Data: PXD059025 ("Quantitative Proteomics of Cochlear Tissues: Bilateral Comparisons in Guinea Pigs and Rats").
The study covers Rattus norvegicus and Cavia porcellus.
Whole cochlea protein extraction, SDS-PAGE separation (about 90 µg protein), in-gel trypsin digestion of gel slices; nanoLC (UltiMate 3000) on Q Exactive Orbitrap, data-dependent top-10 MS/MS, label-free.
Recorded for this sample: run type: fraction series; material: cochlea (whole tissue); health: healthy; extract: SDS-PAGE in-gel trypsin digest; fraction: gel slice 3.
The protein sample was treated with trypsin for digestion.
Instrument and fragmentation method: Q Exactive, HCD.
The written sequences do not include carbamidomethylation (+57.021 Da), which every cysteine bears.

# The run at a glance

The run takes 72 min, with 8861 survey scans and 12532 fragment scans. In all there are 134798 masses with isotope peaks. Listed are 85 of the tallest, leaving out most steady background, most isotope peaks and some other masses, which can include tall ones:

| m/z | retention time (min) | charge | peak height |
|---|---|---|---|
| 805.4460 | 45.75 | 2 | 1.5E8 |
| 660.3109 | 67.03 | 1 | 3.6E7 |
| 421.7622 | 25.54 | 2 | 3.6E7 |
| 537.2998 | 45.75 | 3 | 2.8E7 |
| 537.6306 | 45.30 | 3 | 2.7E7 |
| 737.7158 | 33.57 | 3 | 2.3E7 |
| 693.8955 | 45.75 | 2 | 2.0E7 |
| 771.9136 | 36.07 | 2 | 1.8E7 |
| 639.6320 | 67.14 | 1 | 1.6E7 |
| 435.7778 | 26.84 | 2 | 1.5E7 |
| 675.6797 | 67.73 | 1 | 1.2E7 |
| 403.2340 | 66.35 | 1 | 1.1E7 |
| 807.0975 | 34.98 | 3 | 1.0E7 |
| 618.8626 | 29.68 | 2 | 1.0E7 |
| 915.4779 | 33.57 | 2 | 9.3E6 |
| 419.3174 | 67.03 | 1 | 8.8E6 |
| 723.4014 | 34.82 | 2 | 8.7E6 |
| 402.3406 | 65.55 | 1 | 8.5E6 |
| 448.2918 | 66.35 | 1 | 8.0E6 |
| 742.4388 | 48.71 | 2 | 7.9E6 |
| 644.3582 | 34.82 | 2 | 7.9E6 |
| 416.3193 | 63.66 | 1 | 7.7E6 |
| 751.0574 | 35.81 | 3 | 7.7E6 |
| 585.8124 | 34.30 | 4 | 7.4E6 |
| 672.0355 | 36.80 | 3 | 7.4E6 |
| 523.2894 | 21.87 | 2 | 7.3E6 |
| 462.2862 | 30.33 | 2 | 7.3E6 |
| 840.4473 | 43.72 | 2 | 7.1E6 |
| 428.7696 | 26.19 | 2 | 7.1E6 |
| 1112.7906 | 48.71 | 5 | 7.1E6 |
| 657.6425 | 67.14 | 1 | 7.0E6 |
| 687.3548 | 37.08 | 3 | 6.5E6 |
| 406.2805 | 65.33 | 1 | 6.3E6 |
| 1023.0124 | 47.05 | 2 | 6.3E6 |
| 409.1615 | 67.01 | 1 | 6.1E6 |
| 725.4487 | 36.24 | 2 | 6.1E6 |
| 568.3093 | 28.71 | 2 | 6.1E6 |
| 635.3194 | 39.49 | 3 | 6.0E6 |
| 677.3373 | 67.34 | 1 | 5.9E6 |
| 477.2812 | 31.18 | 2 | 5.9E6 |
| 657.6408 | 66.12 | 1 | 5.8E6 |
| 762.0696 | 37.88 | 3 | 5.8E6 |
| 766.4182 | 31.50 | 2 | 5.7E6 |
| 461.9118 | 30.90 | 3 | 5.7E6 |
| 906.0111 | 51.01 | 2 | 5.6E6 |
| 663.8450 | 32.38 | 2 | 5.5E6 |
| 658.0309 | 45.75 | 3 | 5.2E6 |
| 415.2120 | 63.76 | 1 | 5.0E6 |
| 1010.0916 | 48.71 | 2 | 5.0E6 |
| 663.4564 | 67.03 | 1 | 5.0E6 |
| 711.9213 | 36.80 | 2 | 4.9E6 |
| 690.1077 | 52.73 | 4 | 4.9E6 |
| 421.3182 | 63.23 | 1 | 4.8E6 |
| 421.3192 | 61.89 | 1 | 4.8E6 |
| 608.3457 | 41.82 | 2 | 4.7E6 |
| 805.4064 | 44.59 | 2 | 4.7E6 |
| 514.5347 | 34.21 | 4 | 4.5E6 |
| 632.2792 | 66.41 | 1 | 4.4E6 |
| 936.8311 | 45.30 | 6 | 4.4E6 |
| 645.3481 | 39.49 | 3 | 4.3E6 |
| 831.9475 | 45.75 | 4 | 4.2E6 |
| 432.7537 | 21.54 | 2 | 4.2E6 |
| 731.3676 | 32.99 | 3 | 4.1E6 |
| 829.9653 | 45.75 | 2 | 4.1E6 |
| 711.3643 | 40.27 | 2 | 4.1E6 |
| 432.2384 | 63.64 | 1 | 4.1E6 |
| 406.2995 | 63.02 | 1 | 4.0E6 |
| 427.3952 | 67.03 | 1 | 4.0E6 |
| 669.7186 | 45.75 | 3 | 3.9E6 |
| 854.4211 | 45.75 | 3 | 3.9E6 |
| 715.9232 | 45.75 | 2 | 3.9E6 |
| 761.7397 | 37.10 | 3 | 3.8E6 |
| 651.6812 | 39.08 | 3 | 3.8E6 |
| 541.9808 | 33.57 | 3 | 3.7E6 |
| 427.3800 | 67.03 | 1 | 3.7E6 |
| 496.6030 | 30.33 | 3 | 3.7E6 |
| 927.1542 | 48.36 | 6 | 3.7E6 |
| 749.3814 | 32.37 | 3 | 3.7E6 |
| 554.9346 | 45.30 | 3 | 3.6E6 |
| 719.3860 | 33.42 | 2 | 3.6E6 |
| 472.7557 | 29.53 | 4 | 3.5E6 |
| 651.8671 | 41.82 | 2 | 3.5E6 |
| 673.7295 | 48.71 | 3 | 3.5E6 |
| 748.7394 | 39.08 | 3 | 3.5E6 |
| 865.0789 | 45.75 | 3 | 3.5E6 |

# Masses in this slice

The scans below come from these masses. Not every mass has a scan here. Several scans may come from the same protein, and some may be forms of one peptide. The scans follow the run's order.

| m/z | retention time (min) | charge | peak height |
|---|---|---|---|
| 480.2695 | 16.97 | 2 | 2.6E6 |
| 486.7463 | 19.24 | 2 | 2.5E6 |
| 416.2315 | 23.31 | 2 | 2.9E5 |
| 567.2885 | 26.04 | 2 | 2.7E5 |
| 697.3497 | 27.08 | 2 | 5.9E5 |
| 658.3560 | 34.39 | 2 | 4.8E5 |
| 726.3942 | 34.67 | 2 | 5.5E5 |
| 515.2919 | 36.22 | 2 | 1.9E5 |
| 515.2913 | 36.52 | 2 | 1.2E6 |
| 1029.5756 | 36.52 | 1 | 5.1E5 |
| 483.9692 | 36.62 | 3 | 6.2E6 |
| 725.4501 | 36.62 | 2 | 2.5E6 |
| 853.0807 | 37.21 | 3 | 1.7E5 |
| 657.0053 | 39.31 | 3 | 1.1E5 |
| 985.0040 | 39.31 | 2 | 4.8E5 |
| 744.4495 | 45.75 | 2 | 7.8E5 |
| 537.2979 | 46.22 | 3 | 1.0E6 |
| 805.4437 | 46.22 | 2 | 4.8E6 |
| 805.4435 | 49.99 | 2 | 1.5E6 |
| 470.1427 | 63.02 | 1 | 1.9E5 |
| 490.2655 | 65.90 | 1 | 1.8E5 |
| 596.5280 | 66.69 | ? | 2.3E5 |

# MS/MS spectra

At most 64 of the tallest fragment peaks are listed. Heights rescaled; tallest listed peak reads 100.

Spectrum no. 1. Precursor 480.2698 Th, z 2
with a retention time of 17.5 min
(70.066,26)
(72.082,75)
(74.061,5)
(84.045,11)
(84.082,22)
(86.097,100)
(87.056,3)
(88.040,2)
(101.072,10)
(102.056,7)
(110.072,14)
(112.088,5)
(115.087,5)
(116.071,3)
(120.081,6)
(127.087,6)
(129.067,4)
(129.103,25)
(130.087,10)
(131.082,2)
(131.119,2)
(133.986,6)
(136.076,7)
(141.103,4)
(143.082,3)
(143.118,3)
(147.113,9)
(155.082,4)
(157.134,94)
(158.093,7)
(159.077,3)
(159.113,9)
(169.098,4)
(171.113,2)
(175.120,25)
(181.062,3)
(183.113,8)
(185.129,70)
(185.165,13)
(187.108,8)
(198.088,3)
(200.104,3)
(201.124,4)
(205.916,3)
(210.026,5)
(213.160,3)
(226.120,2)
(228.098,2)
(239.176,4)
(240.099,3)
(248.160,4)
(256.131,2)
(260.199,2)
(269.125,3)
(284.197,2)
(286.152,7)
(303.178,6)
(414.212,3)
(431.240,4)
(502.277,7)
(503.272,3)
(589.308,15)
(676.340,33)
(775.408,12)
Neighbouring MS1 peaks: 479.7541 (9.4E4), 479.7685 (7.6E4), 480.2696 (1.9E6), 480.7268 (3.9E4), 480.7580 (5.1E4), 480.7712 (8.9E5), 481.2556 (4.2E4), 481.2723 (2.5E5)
Interpreted peaks:
ion	m/z
y1 +R	175.12
y2 +Q	303.18
y3 +Q	431.24
y4 +A	502.28
y5 +S	589.31
y6 +S	676.34
y7 +V	775.41
b2 +AL	185.13
b3 +V	284.20
y1-17	158.09
y2-17	286.15
y3-17	414.21
a2	157.13
int SA-28	131.08
int SA	159.08
int VS-28	159.11
int VS-18	169.10
int LV-28	185.17
int VS	187.11
int AQ	200.10
int LV	213.16
imm. V	72.08
imm. Q-17	84.05
imm. L/I	86.10
imm. Q	101.07
imm. R-17	112.09
Peptide matches: {"ALVSSAQQR": "confident, 99%"}
Source protein: Albumin (ALB, Q6WDN9)

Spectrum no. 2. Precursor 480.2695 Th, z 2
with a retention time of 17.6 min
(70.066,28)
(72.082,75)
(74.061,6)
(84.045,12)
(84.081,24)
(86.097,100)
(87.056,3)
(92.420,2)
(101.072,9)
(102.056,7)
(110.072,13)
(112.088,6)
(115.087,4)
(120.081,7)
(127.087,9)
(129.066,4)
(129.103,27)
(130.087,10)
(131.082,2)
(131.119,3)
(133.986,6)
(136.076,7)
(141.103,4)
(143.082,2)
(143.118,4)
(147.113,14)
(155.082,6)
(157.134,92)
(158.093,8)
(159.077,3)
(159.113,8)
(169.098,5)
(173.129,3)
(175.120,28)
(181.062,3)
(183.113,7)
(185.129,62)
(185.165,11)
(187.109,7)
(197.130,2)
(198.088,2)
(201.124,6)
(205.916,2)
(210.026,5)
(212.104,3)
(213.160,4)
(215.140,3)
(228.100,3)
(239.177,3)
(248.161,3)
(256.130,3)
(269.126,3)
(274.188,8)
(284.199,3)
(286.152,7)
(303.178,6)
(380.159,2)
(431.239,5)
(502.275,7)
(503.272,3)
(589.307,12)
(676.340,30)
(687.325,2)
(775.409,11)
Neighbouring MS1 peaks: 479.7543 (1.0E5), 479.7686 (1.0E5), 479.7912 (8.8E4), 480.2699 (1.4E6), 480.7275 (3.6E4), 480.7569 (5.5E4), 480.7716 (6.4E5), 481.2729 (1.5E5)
The same precursor as scan 1 and at about the same time. The peaks in common include that scan's b3, y1, y2, y3, y4, y5, y6 and y7.
Interpreted peaks:
ion	m/z
y1 +R	175.12
y2 +Q	303.18
y3 +Q	431.24
y4 +A	502.28
y5 +S	589.31
y6 +S	676.34
y7 +V	775.41
b2 +AL	185.13
b3 +V	284.20
y1-17	158.09
y2-17	286.15
a2	157.13
int SA-28	131.08
int SA	159.08
int VS-28	159.11
int VS-18	169.10
int LV-28	185.17
int VS	187.11
int LV	213.16
imm. V	72.08
imm. Q-17	84.05
imm. L/I	86.10
imm. Q	101.07
imm. R-17	112.09
Peptide matches: {"ALVSSAQQR": "confident, 99%"}
Source protein: Albumin (ALB, Q6WDN9)

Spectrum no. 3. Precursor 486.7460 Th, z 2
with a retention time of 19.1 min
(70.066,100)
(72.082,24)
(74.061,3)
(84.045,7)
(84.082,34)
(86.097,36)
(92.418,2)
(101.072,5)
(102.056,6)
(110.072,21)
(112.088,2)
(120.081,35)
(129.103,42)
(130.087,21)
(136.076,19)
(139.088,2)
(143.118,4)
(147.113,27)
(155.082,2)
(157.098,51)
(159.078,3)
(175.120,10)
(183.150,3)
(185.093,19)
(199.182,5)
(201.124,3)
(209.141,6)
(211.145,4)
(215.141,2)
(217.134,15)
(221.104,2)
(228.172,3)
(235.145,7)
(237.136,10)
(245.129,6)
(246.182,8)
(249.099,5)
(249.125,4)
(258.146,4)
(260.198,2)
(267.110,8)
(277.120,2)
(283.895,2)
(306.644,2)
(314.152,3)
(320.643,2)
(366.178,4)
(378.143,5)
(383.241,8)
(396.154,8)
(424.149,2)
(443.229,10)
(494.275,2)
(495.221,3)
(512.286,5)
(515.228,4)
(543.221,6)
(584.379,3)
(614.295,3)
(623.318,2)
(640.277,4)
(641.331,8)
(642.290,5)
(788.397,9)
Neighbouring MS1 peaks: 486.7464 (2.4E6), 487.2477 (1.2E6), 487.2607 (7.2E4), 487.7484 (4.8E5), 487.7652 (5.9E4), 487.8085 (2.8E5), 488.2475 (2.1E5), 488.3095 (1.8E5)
Interpreted peaks:
ion	m/z
y1 +K	147.11
y2 +V	246.18
y3 +H	383.24
y4 +E	512.29
y5 +E	641.33
y6 +F	788.40
y7^2 +P	443.23
b2 +SP	185.09
y1-18	129.10
y1-17	130.09
y2-18	228.17
y4-18	494.28
y5-18	623.32
b3-18	314.15
a2	157.10
int HV-28	209.14
int PF-28	217.13
int HV	237.14
int PF	245.13
int EH-18	249.10
int FE-28	249.13
int EH	267.11
int FE	277.12
int EHV	366.18
int EEH-18	378.14
int EEH	396.15
int EEHV	495.22
int FEEH	543.22
int PFEEH	640.28
imm. P	70.07
imm. V	72.08
imm. E-18	84.05
imm. K-17	84.08
imm. E	102.06
imm. H	110.07
imm. F	120.08
Peptide matches: {"SPFEEHVK": "confident, 99%"}
Source protein: Albumin (ALB, Q6WDN9)

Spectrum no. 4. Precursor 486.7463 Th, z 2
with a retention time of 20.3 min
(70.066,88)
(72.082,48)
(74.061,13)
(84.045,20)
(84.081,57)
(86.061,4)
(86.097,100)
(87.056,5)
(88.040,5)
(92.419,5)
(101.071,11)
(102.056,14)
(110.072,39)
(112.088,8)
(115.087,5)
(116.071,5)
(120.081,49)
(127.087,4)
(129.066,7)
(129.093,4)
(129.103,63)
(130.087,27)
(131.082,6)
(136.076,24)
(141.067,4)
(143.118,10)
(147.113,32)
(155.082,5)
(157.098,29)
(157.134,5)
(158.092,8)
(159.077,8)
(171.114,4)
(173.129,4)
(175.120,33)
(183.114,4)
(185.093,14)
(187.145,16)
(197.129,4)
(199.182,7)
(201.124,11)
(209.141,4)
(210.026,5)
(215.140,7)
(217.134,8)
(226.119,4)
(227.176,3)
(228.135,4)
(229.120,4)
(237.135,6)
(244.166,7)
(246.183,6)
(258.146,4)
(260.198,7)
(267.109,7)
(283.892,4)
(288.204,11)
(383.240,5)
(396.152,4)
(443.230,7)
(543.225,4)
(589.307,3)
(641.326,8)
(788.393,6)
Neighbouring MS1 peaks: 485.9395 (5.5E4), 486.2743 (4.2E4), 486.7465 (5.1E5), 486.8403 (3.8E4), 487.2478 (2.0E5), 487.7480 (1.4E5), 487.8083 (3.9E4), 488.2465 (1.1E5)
The same precursor as scan 3. The peaks in common include that scan's b2, y1, y2, y3, y5, y6 and y7^2.
Interpreted peaks:
ion	m/z
y1 +K	147.11
y2 +V	246.18
y3 +H	383.24
y5 +EE	641.33
y6 +F	788.39
y7^2 +P	443.23
b2 +SP	185.09
y1-18	129.10
y1-17	130.09
a2	157.10
int EEH	396.15
int FEEH	543.23
imm. P	70.07
imm. V	72.08
imm. E-18	84.05
imm. K-17	84.08
imm. E	102.06
imm. H	110.07
imm. F	120.08
Peptide matches: {"SPFEEHVK": "confident, 99%"}
Source protein: Albumin (ALB, Q6WDN9)

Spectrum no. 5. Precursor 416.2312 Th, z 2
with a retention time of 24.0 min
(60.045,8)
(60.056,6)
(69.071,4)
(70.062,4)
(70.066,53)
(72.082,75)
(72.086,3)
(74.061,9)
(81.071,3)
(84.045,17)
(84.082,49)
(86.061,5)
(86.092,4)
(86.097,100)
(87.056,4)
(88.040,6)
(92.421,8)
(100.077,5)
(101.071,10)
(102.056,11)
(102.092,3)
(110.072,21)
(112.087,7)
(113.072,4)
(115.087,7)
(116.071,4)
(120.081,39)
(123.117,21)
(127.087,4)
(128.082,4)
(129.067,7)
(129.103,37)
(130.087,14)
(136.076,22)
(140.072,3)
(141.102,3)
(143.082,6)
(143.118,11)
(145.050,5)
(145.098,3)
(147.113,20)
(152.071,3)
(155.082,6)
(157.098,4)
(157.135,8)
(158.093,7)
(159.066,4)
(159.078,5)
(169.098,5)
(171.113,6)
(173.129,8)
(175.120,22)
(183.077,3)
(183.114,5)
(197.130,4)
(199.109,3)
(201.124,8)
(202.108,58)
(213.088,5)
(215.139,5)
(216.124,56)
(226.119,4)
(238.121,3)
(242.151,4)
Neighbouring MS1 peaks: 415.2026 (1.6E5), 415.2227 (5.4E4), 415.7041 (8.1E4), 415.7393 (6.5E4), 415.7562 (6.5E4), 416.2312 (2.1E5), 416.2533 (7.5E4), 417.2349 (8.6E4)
Interpreted peaks: none made
Peptide matches: no peptide assigned

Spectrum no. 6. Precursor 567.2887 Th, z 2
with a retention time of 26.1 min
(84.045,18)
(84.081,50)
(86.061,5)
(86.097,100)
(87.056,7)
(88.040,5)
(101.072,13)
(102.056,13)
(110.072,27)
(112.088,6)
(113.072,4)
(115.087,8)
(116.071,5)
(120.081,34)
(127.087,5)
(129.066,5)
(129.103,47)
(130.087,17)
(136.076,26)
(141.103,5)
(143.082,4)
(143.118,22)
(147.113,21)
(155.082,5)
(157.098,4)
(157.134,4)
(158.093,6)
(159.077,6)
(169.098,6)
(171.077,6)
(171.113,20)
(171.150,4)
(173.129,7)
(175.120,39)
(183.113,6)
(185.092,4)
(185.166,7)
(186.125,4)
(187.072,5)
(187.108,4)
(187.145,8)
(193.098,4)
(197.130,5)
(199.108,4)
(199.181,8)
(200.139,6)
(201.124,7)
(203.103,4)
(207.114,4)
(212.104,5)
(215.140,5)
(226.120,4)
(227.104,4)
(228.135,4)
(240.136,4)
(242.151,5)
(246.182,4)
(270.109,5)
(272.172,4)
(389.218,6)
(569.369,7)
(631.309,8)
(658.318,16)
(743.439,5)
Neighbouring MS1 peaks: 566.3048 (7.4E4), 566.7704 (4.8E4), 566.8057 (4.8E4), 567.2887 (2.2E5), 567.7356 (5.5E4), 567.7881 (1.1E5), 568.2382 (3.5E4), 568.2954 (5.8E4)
Interpreted peaks:
ion	m/z
y1 +R	175.12
y3 +VD	389.22
y6 +PGD	658.32
b2 +VA	171.11
b3 +A	242.15
y1-17	158.09
a2	143.12
int PGD	270.11
imm. D	88.04
imm. R-17	112.09
imm. F	120.08
Peptide matches: {"VAASFPGDVDR": "probable, 95%"}
Source protein: Alpha-1,4 glucan phosphorylase (PYGM, A0A286Y5G1)

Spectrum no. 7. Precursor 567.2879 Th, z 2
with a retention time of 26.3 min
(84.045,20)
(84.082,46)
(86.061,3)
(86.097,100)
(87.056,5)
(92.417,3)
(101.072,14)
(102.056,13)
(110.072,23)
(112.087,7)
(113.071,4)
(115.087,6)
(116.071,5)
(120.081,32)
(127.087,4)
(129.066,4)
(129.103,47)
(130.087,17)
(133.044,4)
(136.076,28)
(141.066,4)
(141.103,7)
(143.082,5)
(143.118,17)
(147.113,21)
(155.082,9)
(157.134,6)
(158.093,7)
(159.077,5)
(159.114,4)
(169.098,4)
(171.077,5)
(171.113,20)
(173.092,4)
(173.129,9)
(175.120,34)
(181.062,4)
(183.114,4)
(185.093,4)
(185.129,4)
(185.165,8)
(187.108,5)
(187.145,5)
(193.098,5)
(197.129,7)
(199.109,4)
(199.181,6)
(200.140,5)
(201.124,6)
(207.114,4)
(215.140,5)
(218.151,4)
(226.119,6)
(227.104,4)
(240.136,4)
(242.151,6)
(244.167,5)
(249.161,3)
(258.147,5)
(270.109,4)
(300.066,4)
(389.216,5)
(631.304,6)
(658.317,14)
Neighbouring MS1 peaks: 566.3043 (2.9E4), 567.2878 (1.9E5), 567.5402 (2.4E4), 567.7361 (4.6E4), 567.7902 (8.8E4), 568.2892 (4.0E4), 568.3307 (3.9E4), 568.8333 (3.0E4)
Same precursor as scan 6 and at about the same time. The peaks in common include that scan's b2, b3, y1, y3 and y6.
Interpreted peaks:
ion	m/z
y1 +R	175.12
y3 +VD	389.22
y6 +PGD	658.32
b2 +VA	171.11
b3 +A	242.15
y1-17	158.09
a2	143.12
imm. R-17	112.09
imm. F	120.08
Peptide matches: {"VAASFPGDVDR": "confident, 98%"}
Source protein: Alpha-1,4 glucan phosphorylase (PYGM, A0A286Y5G1)

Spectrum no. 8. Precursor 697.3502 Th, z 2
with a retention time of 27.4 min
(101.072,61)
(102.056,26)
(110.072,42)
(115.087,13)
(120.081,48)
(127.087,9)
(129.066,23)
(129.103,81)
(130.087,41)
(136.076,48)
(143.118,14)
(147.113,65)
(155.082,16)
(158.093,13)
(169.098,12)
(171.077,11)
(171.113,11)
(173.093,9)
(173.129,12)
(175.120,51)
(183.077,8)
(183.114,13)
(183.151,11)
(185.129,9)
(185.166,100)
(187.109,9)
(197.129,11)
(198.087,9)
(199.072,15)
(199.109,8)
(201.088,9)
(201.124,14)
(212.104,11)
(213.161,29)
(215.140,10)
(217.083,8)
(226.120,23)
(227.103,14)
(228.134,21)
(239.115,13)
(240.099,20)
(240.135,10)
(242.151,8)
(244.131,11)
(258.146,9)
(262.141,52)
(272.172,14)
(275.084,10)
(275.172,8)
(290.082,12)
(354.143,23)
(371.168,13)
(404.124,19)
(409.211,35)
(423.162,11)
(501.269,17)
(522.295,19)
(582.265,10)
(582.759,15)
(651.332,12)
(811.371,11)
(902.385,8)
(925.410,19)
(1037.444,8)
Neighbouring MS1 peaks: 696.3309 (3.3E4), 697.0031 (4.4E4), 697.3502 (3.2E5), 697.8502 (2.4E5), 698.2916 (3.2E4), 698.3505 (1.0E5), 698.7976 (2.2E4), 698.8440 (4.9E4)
Interpreted peaks:
ion	m/z
y1 +K	147.11
y2 +D	262.14
y3 +F	409.21
y4 +L	522.30
y5 +E	651.33
y6 +C	811.37
y7 +N	925.41
b2 +LV	213.16
y1-18	129.10
y1-17	130.09
y2-18	244.13
y9-18^2	582.27
y9-17^2	582.76
a2	185.17
int QQN	371.17
int NCE	404.12
imm. Q	101.07
imm. E	102.06
imm. F	120.08
Peptide matches: {"LVQQNCELFDK": "confident, 99%"}
Source protein: Albumin (ALB, Q6WDN9)

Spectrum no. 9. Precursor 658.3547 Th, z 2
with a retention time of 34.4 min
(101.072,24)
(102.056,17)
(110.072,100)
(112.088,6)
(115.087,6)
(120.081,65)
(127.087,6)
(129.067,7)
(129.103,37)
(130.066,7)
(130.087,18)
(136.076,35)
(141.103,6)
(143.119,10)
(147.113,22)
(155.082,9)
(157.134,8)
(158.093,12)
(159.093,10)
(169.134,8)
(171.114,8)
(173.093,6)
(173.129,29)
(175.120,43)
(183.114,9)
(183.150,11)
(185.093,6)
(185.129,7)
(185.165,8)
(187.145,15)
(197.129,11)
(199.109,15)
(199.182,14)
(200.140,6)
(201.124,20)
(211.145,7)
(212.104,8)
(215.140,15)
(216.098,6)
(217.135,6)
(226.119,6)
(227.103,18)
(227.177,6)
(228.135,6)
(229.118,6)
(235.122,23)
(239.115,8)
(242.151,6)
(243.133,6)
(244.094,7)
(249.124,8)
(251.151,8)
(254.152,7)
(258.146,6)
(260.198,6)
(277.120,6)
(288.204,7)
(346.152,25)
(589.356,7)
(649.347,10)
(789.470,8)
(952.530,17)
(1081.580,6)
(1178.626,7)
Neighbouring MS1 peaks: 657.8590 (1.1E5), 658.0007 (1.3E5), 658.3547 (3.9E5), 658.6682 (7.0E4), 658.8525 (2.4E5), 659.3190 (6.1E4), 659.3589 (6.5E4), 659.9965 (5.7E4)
Interpreted peaks:
ion	m/z
y1 +R	175.12
y2 +L	288.20
y5 +GML	589.36
y7 +SI	789.47
y8 +Y	952.53
y9 +E	1081.58
y10 +P	1178.63
b2 +HP	235.12
y1-17	158.09
b3-18	346.15
p-18^2	649.35
int SIG	258.15
imm. E	102.06
imm. H	110.07
imm. R-17	112.09
imm. Y	136.08
Peptide matches: {"HPEYSIGMLLR": "confident, 99%"}
Source protein: Albumin (ALB, Q6WDN9)

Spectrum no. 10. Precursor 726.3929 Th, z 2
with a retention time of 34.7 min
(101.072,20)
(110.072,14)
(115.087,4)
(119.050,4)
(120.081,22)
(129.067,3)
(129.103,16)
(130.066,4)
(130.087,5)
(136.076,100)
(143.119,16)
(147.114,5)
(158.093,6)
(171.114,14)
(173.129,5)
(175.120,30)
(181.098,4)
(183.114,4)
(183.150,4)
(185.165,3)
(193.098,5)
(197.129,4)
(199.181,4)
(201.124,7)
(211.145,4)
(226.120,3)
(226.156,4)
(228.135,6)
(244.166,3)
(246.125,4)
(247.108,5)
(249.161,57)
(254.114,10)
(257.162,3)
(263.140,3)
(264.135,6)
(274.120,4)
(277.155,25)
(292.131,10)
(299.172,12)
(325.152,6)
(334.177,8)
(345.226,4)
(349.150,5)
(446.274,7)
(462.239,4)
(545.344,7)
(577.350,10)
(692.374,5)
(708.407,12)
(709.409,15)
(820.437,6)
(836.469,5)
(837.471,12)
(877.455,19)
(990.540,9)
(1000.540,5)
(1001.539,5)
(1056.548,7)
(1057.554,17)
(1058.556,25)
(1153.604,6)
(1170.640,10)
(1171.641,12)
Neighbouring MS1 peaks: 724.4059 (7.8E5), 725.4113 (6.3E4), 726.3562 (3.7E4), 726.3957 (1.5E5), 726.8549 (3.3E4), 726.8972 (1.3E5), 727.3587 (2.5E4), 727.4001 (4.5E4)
Interpreted peaks:
ion	m/z
y1 +R	175.12
y5	577.35
y6 +D	692.37
y7 +Q	820.44
y8 +G	877.46
y9 +L	990.54
y10 +Y	1153.60
b2 +AV	171.11
b3 +Q	299.17
b4 +Y	462.24
y1-17	158.09
a2	143.12
int YLG	334.18
imm. Q	101.07
imm. F	120.08
imm. Y	136.08
Peptide matches: {"AVQYLGQDFAALR": "confident, 99%"}
Source protein: Calpain-2 catalytic subunit (CAPN2, H0VWP6)

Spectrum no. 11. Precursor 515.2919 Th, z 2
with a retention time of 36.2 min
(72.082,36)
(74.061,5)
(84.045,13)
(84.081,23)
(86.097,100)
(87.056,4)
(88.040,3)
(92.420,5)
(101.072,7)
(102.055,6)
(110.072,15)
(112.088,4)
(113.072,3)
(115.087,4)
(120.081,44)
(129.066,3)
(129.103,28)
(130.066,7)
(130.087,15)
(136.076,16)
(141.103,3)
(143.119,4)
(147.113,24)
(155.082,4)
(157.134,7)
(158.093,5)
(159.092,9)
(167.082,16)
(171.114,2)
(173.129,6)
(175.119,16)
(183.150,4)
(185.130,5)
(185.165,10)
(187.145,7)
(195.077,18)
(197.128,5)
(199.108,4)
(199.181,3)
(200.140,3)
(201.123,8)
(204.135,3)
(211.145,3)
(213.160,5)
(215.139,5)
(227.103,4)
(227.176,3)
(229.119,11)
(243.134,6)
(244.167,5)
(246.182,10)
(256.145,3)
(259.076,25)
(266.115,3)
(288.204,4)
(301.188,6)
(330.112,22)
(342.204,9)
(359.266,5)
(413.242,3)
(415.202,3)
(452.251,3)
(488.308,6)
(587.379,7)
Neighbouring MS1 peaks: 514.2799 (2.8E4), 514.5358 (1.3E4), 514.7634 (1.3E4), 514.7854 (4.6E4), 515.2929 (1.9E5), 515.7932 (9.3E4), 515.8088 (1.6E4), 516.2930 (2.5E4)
Interpreted peaks:
ion	m/z
y1 +K	147.11
y2 +V	246.18
y3 +L	359.27
y4 +E	488.31
y5 +V	587.38
b2 +(pyro)-QM(ox)	259.08
b3 +A	330.11
y1-18	129.10
y1-17	130.09
b2-64	195.08
b3-64	266.12
a1	84.05
int AL-28	157.13
int AL	185.13
int LV-28	185.17
int VE-28	201.12
int LV	213.16
int EL-28	215.14
int VE	229.12
int EL	243.13
int LVE	342.20
int ALVE	413.24
imm. V	72.08
imm. K-17	84.08
imm. L/I	86.10
imm. Q	101.07
imm. E	102.06
Peptide matches: {"(pyro)-QM(ox)ALVELVK": "confident, 99%"}
Source protein: Albumin (ALB, Q6WDN9)

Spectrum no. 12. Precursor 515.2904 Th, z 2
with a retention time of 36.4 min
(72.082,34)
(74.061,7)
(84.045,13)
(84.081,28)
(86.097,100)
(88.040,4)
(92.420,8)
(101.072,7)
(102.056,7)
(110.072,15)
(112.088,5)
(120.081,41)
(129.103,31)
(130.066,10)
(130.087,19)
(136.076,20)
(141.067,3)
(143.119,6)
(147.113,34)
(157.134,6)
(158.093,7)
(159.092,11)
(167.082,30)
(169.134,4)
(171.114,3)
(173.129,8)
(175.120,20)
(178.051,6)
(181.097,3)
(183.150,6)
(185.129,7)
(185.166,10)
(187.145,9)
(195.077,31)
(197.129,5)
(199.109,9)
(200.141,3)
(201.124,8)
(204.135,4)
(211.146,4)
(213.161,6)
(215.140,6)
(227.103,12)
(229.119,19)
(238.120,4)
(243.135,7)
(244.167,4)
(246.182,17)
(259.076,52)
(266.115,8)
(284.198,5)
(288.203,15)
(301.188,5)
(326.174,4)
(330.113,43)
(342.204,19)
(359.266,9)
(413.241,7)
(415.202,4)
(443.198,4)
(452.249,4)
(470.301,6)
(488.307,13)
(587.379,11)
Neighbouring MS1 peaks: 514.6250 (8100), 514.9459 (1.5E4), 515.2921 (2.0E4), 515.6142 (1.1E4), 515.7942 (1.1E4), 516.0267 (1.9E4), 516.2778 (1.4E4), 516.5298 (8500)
The same precursor as scan 11 and at about the same time. The peaks in common include scan 11's b2, b3, y1, y2, y3, y4 and y5.
Interpreted peaks:
ion	m/z
y1 +K	147.11
y2 +V	246.18
y3 +L	359.27
y4 +E	488.31
y5 +V	587.38
b2 +(pyro)-QM(ox)	259.08
b3 +A	330.11
b4 +L	443.20
y1-18	129.10
y1-17	130.09
y4-18	470.30
b2-64	195.08
b3-64	266.12
a1	84.05
a4	415.20
int AL-28	157.13
int AL	185.13
int LV-28	185.17
int VE-28	201.12
int LV	213.16
int EL-28	215.14
int VE	229.12
int EL	243.14
int ALV	284.20
int LVE	342.20
int ALVE	413.24
imm. V	72.08
imm. K-17	84.08
imm. L/I	86.10
imm. Q	101.07
imm. E	102.06
Peptide matches: {"(pyro)-QM(ox)ALVELVK": "confident, 99%"}
Source protein: Albumin (ALB, Q6WDN9)

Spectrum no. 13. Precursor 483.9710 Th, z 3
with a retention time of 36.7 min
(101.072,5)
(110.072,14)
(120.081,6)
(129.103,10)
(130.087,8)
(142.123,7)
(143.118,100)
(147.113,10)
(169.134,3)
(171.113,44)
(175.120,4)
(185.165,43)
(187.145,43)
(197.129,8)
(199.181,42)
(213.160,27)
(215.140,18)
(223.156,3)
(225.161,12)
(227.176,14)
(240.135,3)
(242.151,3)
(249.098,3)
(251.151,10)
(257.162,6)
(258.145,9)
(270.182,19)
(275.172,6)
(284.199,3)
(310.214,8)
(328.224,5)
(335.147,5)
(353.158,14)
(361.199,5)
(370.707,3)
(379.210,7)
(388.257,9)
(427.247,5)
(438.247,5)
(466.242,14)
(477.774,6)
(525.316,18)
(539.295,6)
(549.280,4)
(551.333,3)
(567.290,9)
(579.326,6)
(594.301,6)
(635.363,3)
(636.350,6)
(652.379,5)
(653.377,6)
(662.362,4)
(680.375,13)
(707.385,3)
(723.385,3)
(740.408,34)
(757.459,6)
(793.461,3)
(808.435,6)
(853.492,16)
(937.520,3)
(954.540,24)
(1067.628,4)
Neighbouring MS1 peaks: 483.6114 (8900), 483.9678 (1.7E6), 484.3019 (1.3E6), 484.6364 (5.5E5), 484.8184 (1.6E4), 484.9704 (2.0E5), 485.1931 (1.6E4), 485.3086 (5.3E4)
Interpreted peaks:
ion	m/z
y1 +K	147.11
y2 +Q	275.17
y3 +L	388.26
y4 +H	525.32
y5 +Q	653.38
y6 +S	740.41
y6^2	370.71
y7 +L	853.49
y7^2	427.25
y8 +T	954.54
y8^2	477.77
y9 +I	1067.63
b2 +GL	171.11
b3 +V	270.18
y1-18	129.10
y1-17	130.09
y2-18	257.16
y2-17	258.15
y5-17	636.35
y6-17	723.39
y8-17	937.52
a2	143.12
int LV-28	185.17
int IT-28	187.15
int IT-18	197.13
int LI-28	199.18
int LV	213.16
int IT	215.14
int HL-28	223.16
int LI	227.18
int LQ	242.15
int HL	251.15
int LIT-18	310.21
int LIT	328.22
int SQH-18	335.15
int SQH	353.16
int QHL	379.21
int LSQH	466.24
imm. Q	101.07
imm. H	110.07
Peptide matches: {"GLVLITLSQHLQK": "confident, 99%"}
Source protein: Albumin (ALB, Q6WDN9)

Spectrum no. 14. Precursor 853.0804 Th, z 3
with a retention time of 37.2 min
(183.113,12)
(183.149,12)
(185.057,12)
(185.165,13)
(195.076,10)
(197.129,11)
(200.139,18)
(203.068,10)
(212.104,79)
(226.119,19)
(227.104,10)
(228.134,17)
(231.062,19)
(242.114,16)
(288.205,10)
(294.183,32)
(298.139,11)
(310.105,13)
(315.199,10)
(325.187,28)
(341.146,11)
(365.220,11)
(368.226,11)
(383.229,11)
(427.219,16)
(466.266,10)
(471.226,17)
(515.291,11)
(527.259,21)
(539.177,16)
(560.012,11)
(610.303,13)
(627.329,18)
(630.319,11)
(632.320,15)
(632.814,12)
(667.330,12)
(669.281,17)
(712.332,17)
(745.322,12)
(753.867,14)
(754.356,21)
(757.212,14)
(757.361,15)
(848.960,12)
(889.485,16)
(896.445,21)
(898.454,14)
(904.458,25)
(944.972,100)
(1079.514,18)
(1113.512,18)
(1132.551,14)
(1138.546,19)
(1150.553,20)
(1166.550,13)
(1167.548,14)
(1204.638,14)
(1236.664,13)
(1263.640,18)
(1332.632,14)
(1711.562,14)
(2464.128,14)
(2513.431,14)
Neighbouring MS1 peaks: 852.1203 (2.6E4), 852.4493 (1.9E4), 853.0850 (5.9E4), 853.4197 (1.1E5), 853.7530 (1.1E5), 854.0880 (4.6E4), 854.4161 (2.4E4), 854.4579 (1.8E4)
Interpreted peaks:
ion	m/z
y2 +FK	294.18
y3 +A	365.22
y3^2	183.11
y4 +T	466.27
y15^2	896.45
y16^2 +P	944.97
b2 +DD	231.06
b6	669.28
b5-17	539.18
a2	203.07
int PEA	298.14
int PNL	325.19
int PPFE	471.23
int PPFER	627.33
Peptide matches: {"DDNPNLPPFERPEPEALCTAFK": "probable, 90%"}
Source protein: Albumin (ALB, Q6WDN9)

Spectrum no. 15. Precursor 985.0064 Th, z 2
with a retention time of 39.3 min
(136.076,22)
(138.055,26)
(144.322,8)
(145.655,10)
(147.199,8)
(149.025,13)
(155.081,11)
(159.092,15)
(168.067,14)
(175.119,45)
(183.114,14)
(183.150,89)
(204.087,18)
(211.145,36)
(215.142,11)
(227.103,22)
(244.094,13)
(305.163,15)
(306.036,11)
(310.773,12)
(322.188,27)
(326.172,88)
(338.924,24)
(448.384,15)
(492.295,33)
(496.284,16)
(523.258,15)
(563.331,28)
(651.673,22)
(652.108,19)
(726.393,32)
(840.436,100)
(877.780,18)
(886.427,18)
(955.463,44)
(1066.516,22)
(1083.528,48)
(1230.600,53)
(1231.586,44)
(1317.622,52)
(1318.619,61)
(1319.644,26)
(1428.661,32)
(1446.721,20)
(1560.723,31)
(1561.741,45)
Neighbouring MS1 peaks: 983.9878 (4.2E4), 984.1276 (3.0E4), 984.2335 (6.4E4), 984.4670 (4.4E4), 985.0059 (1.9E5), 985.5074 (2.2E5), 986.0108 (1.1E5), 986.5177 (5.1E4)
Interpreted peaks:
ion	m/z
y1 +R	175.12
y2 +F	322.19
y4 +GI	492.30
y5 +A	563.33
y6 +Y	726.39
y7 +N	840.44
y8 +D	955.46
y9 +Q	1083.53
y10 +F	1230.60
y11 +S	1317.62
y13 +DQ	1560.72
y2-17	305.16
y9-17	1066.52
y12-17	1428.66
int PL-28	183.15
int PL	211.15
int DQ	244.09
int PLD	326.17
imm. Y	136.08
y11+i	1318.62
Peptide matches: {"VVPLDQSFQDNYAGIFR": "confident, 99%"}
Source protein: Calpain-2 catalytic subunit (CAPN2, H0VWP6)

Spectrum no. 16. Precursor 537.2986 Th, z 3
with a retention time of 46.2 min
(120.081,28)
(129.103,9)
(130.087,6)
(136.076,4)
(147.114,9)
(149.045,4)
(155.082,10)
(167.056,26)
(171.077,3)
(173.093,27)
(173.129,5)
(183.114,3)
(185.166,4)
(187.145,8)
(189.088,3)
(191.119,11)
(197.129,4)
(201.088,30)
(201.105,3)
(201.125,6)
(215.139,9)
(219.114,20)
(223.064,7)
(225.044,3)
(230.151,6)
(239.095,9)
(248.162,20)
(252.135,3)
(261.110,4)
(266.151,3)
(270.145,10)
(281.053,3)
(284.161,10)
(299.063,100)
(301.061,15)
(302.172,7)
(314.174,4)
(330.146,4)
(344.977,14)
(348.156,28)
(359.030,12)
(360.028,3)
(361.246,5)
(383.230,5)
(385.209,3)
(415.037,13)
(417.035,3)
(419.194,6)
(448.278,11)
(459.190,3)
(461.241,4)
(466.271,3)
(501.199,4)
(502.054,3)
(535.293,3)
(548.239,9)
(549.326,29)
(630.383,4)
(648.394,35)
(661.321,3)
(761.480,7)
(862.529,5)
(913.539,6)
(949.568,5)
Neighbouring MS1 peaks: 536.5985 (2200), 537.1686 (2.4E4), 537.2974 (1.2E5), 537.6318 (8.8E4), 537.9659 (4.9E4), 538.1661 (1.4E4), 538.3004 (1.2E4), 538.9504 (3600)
Interpreted peaks:
ion	m/z
y1 +K	147.11
y2 +T	248.16
y3 +L	361.25
y4 +S	448.28
y5 +T	549.33
y6 +V	648.39
y7 +I	761.48
y8 +T	862.53
y9 +S	949.57
b2 +AE	201.09
b3 +F	348.16
b4 +A	419.19
b5 +E	548.24
b6 +I	661.32
y1-18	129.10
y1-17	130.09
y2-18	230.15
y6-18	630.38
b3-18	330.15
a2	173.09
int ST-18	171.08
int IS-28	173.13
int IS-18	183.11
int TI-28	187.15
int ST	189.09
int FA-28	191.12
int TI-18	197.13
int IS	201.13
int TI	215.14
int FA	219.11
int IST-18	284.16
int IST	302.17
int AEI	314.17
int FAEI	461.24
imm. F	120.08
Peptide matches: {"AEFAEISTIVTSLTK": "confident, 99%"}
Source protein: Albumin (ALB, Q6WDN9)

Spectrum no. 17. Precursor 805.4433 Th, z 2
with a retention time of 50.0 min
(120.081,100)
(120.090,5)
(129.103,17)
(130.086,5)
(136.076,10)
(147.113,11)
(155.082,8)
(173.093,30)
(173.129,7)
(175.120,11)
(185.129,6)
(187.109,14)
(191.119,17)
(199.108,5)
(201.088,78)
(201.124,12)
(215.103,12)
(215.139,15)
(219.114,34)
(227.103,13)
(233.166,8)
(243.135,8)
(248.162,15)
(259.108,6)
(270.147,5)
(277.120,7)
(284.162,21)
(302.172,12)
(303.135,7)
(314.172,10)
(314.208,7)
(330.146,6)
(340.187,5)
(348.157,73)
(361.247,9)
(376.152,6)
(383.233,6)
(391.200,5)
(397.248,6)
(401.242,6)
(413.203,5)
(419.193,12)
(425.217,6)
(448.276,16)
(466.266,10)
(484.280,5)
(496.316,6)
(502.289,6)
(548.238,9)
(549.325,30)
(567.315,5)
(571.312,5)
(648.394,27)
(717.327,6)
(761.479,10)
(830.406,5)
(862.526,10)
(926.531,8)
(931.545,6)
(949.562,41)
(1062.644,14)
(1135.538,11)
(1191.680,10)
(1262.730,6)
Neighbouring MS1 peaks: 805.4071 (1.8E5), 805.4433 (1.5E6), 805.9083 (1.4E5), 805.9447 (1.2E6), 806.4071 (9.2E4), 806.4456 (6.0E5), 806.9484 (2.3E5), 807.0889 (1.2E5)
Same neutral mass as scan 16, in a different charge state, but 4 min later. Recurring here: scan 16's y2, y3, y4, y5, y6, y7, y8 and y9.
Interpreted peaks:
ion	m/z
y1 +K	147.11
y2 +T	248.16
y3 +L	361.25
y4 +S	448.28
y5 +T	549.33
y6 +V	648.39
y7 +I	761.48
y8 +T	862.53
y9 +S	949.56
y10 +I	1062.64
y11 +E	1191.68
y12 +A	1262.73
b2 +AE	201.09
b3 +F	348.16
b4 +A	419.19
b5 +E	548.24
y1-18	129.10
y1-17	130.09
y9-18	931.55
b3-18	330.15
a2	173.09
a4	391.20
int IS-28	173.13
int FA-28	191.12
int IS	201.12
int TI	215.14
int FA	219.11
int EI	243.14
int EF-18	259.11
int EF	277.12
int IST-18	284.16
int IST	302.17
int AEI	314.17
int TIV	314.21
int STIV	401.24
imm. F	120.08
Peptide matches: {"AEFAEISTIVTSLTK": "confident, 99%"}
Source protein: Albumin (ALB, Q6WDN9)

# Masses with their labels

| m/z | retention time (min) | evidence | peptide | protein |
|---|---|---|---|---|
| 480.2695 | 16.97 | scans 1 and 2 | ALVSSAQQR | ALB |
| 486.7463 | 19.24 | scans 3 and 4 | SPFEEHVK | ALB |
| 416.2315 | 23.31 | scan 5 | not assigned | - |
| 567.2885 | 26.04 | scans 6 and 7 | VAASFPGDVDR | PYGM |
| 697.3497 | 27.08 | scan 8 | LVQQNCELFDK | ALB |
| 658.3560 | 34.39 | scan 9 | HPEYSIGMLLR | ALB |
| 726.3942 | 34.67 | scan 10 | AVQYLGQDFAALR | CAPN2 |
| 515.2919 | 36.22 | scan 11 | (pyro)-QM(ox)ALVELVK | ALB |
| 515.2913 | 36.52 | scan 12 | (pyro)-QM(ox)ALVELVK | ALB |
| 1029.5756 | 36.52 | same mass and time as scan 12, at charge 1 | (pyro)-QM(ox)ALVELVK | ALB |
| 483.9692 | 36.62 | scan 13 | GLVLITLSQHLQK | ALB |
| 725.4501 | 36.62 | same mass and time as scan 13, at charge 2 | GLVLITLSQHLQK | ALB |
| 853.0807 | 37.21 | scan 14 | DDNPNLPPFERPEPEALCTAFK | ALB |
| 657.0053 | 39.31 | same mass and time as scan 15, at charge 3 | VVPLDQSFQDNYAGIFR | CAPN2 |
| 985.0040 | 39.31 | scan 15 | VVPLDQSFQDNYAGIFR | CAPN2 |
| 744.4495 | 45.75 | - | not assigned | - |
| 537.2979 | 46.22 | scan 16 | AEFAEISTIVTSLTK | ALB |
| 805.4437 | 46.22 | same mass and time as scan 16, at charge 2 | AEFAEISTIVTSLTK | ALB |
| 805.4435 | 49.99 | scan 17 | AEFAEISTIVTSLTK | ALB |
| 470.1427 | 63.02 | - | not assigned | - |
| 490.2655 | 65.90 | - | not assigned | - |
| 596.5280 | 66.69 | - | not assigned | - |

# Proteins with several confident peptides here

- Scans 1, 2, 3, 4, 8, 9, 11, 12, 13, 14, 16 and 17: 8 peptides of Albumin (ALB, Q6WDN9). These scans cover residues 45-65, 131-152, 213-221, 250-264, 362-372, 411-421 and 550-558 of its 608 residues.
- Scans 10 and 15: 2 peptides of Calpain-2 catalytic subunit (CAPN2, H0VWP6). These scans cover residues 24-36 and 124-140 of its 700 residues.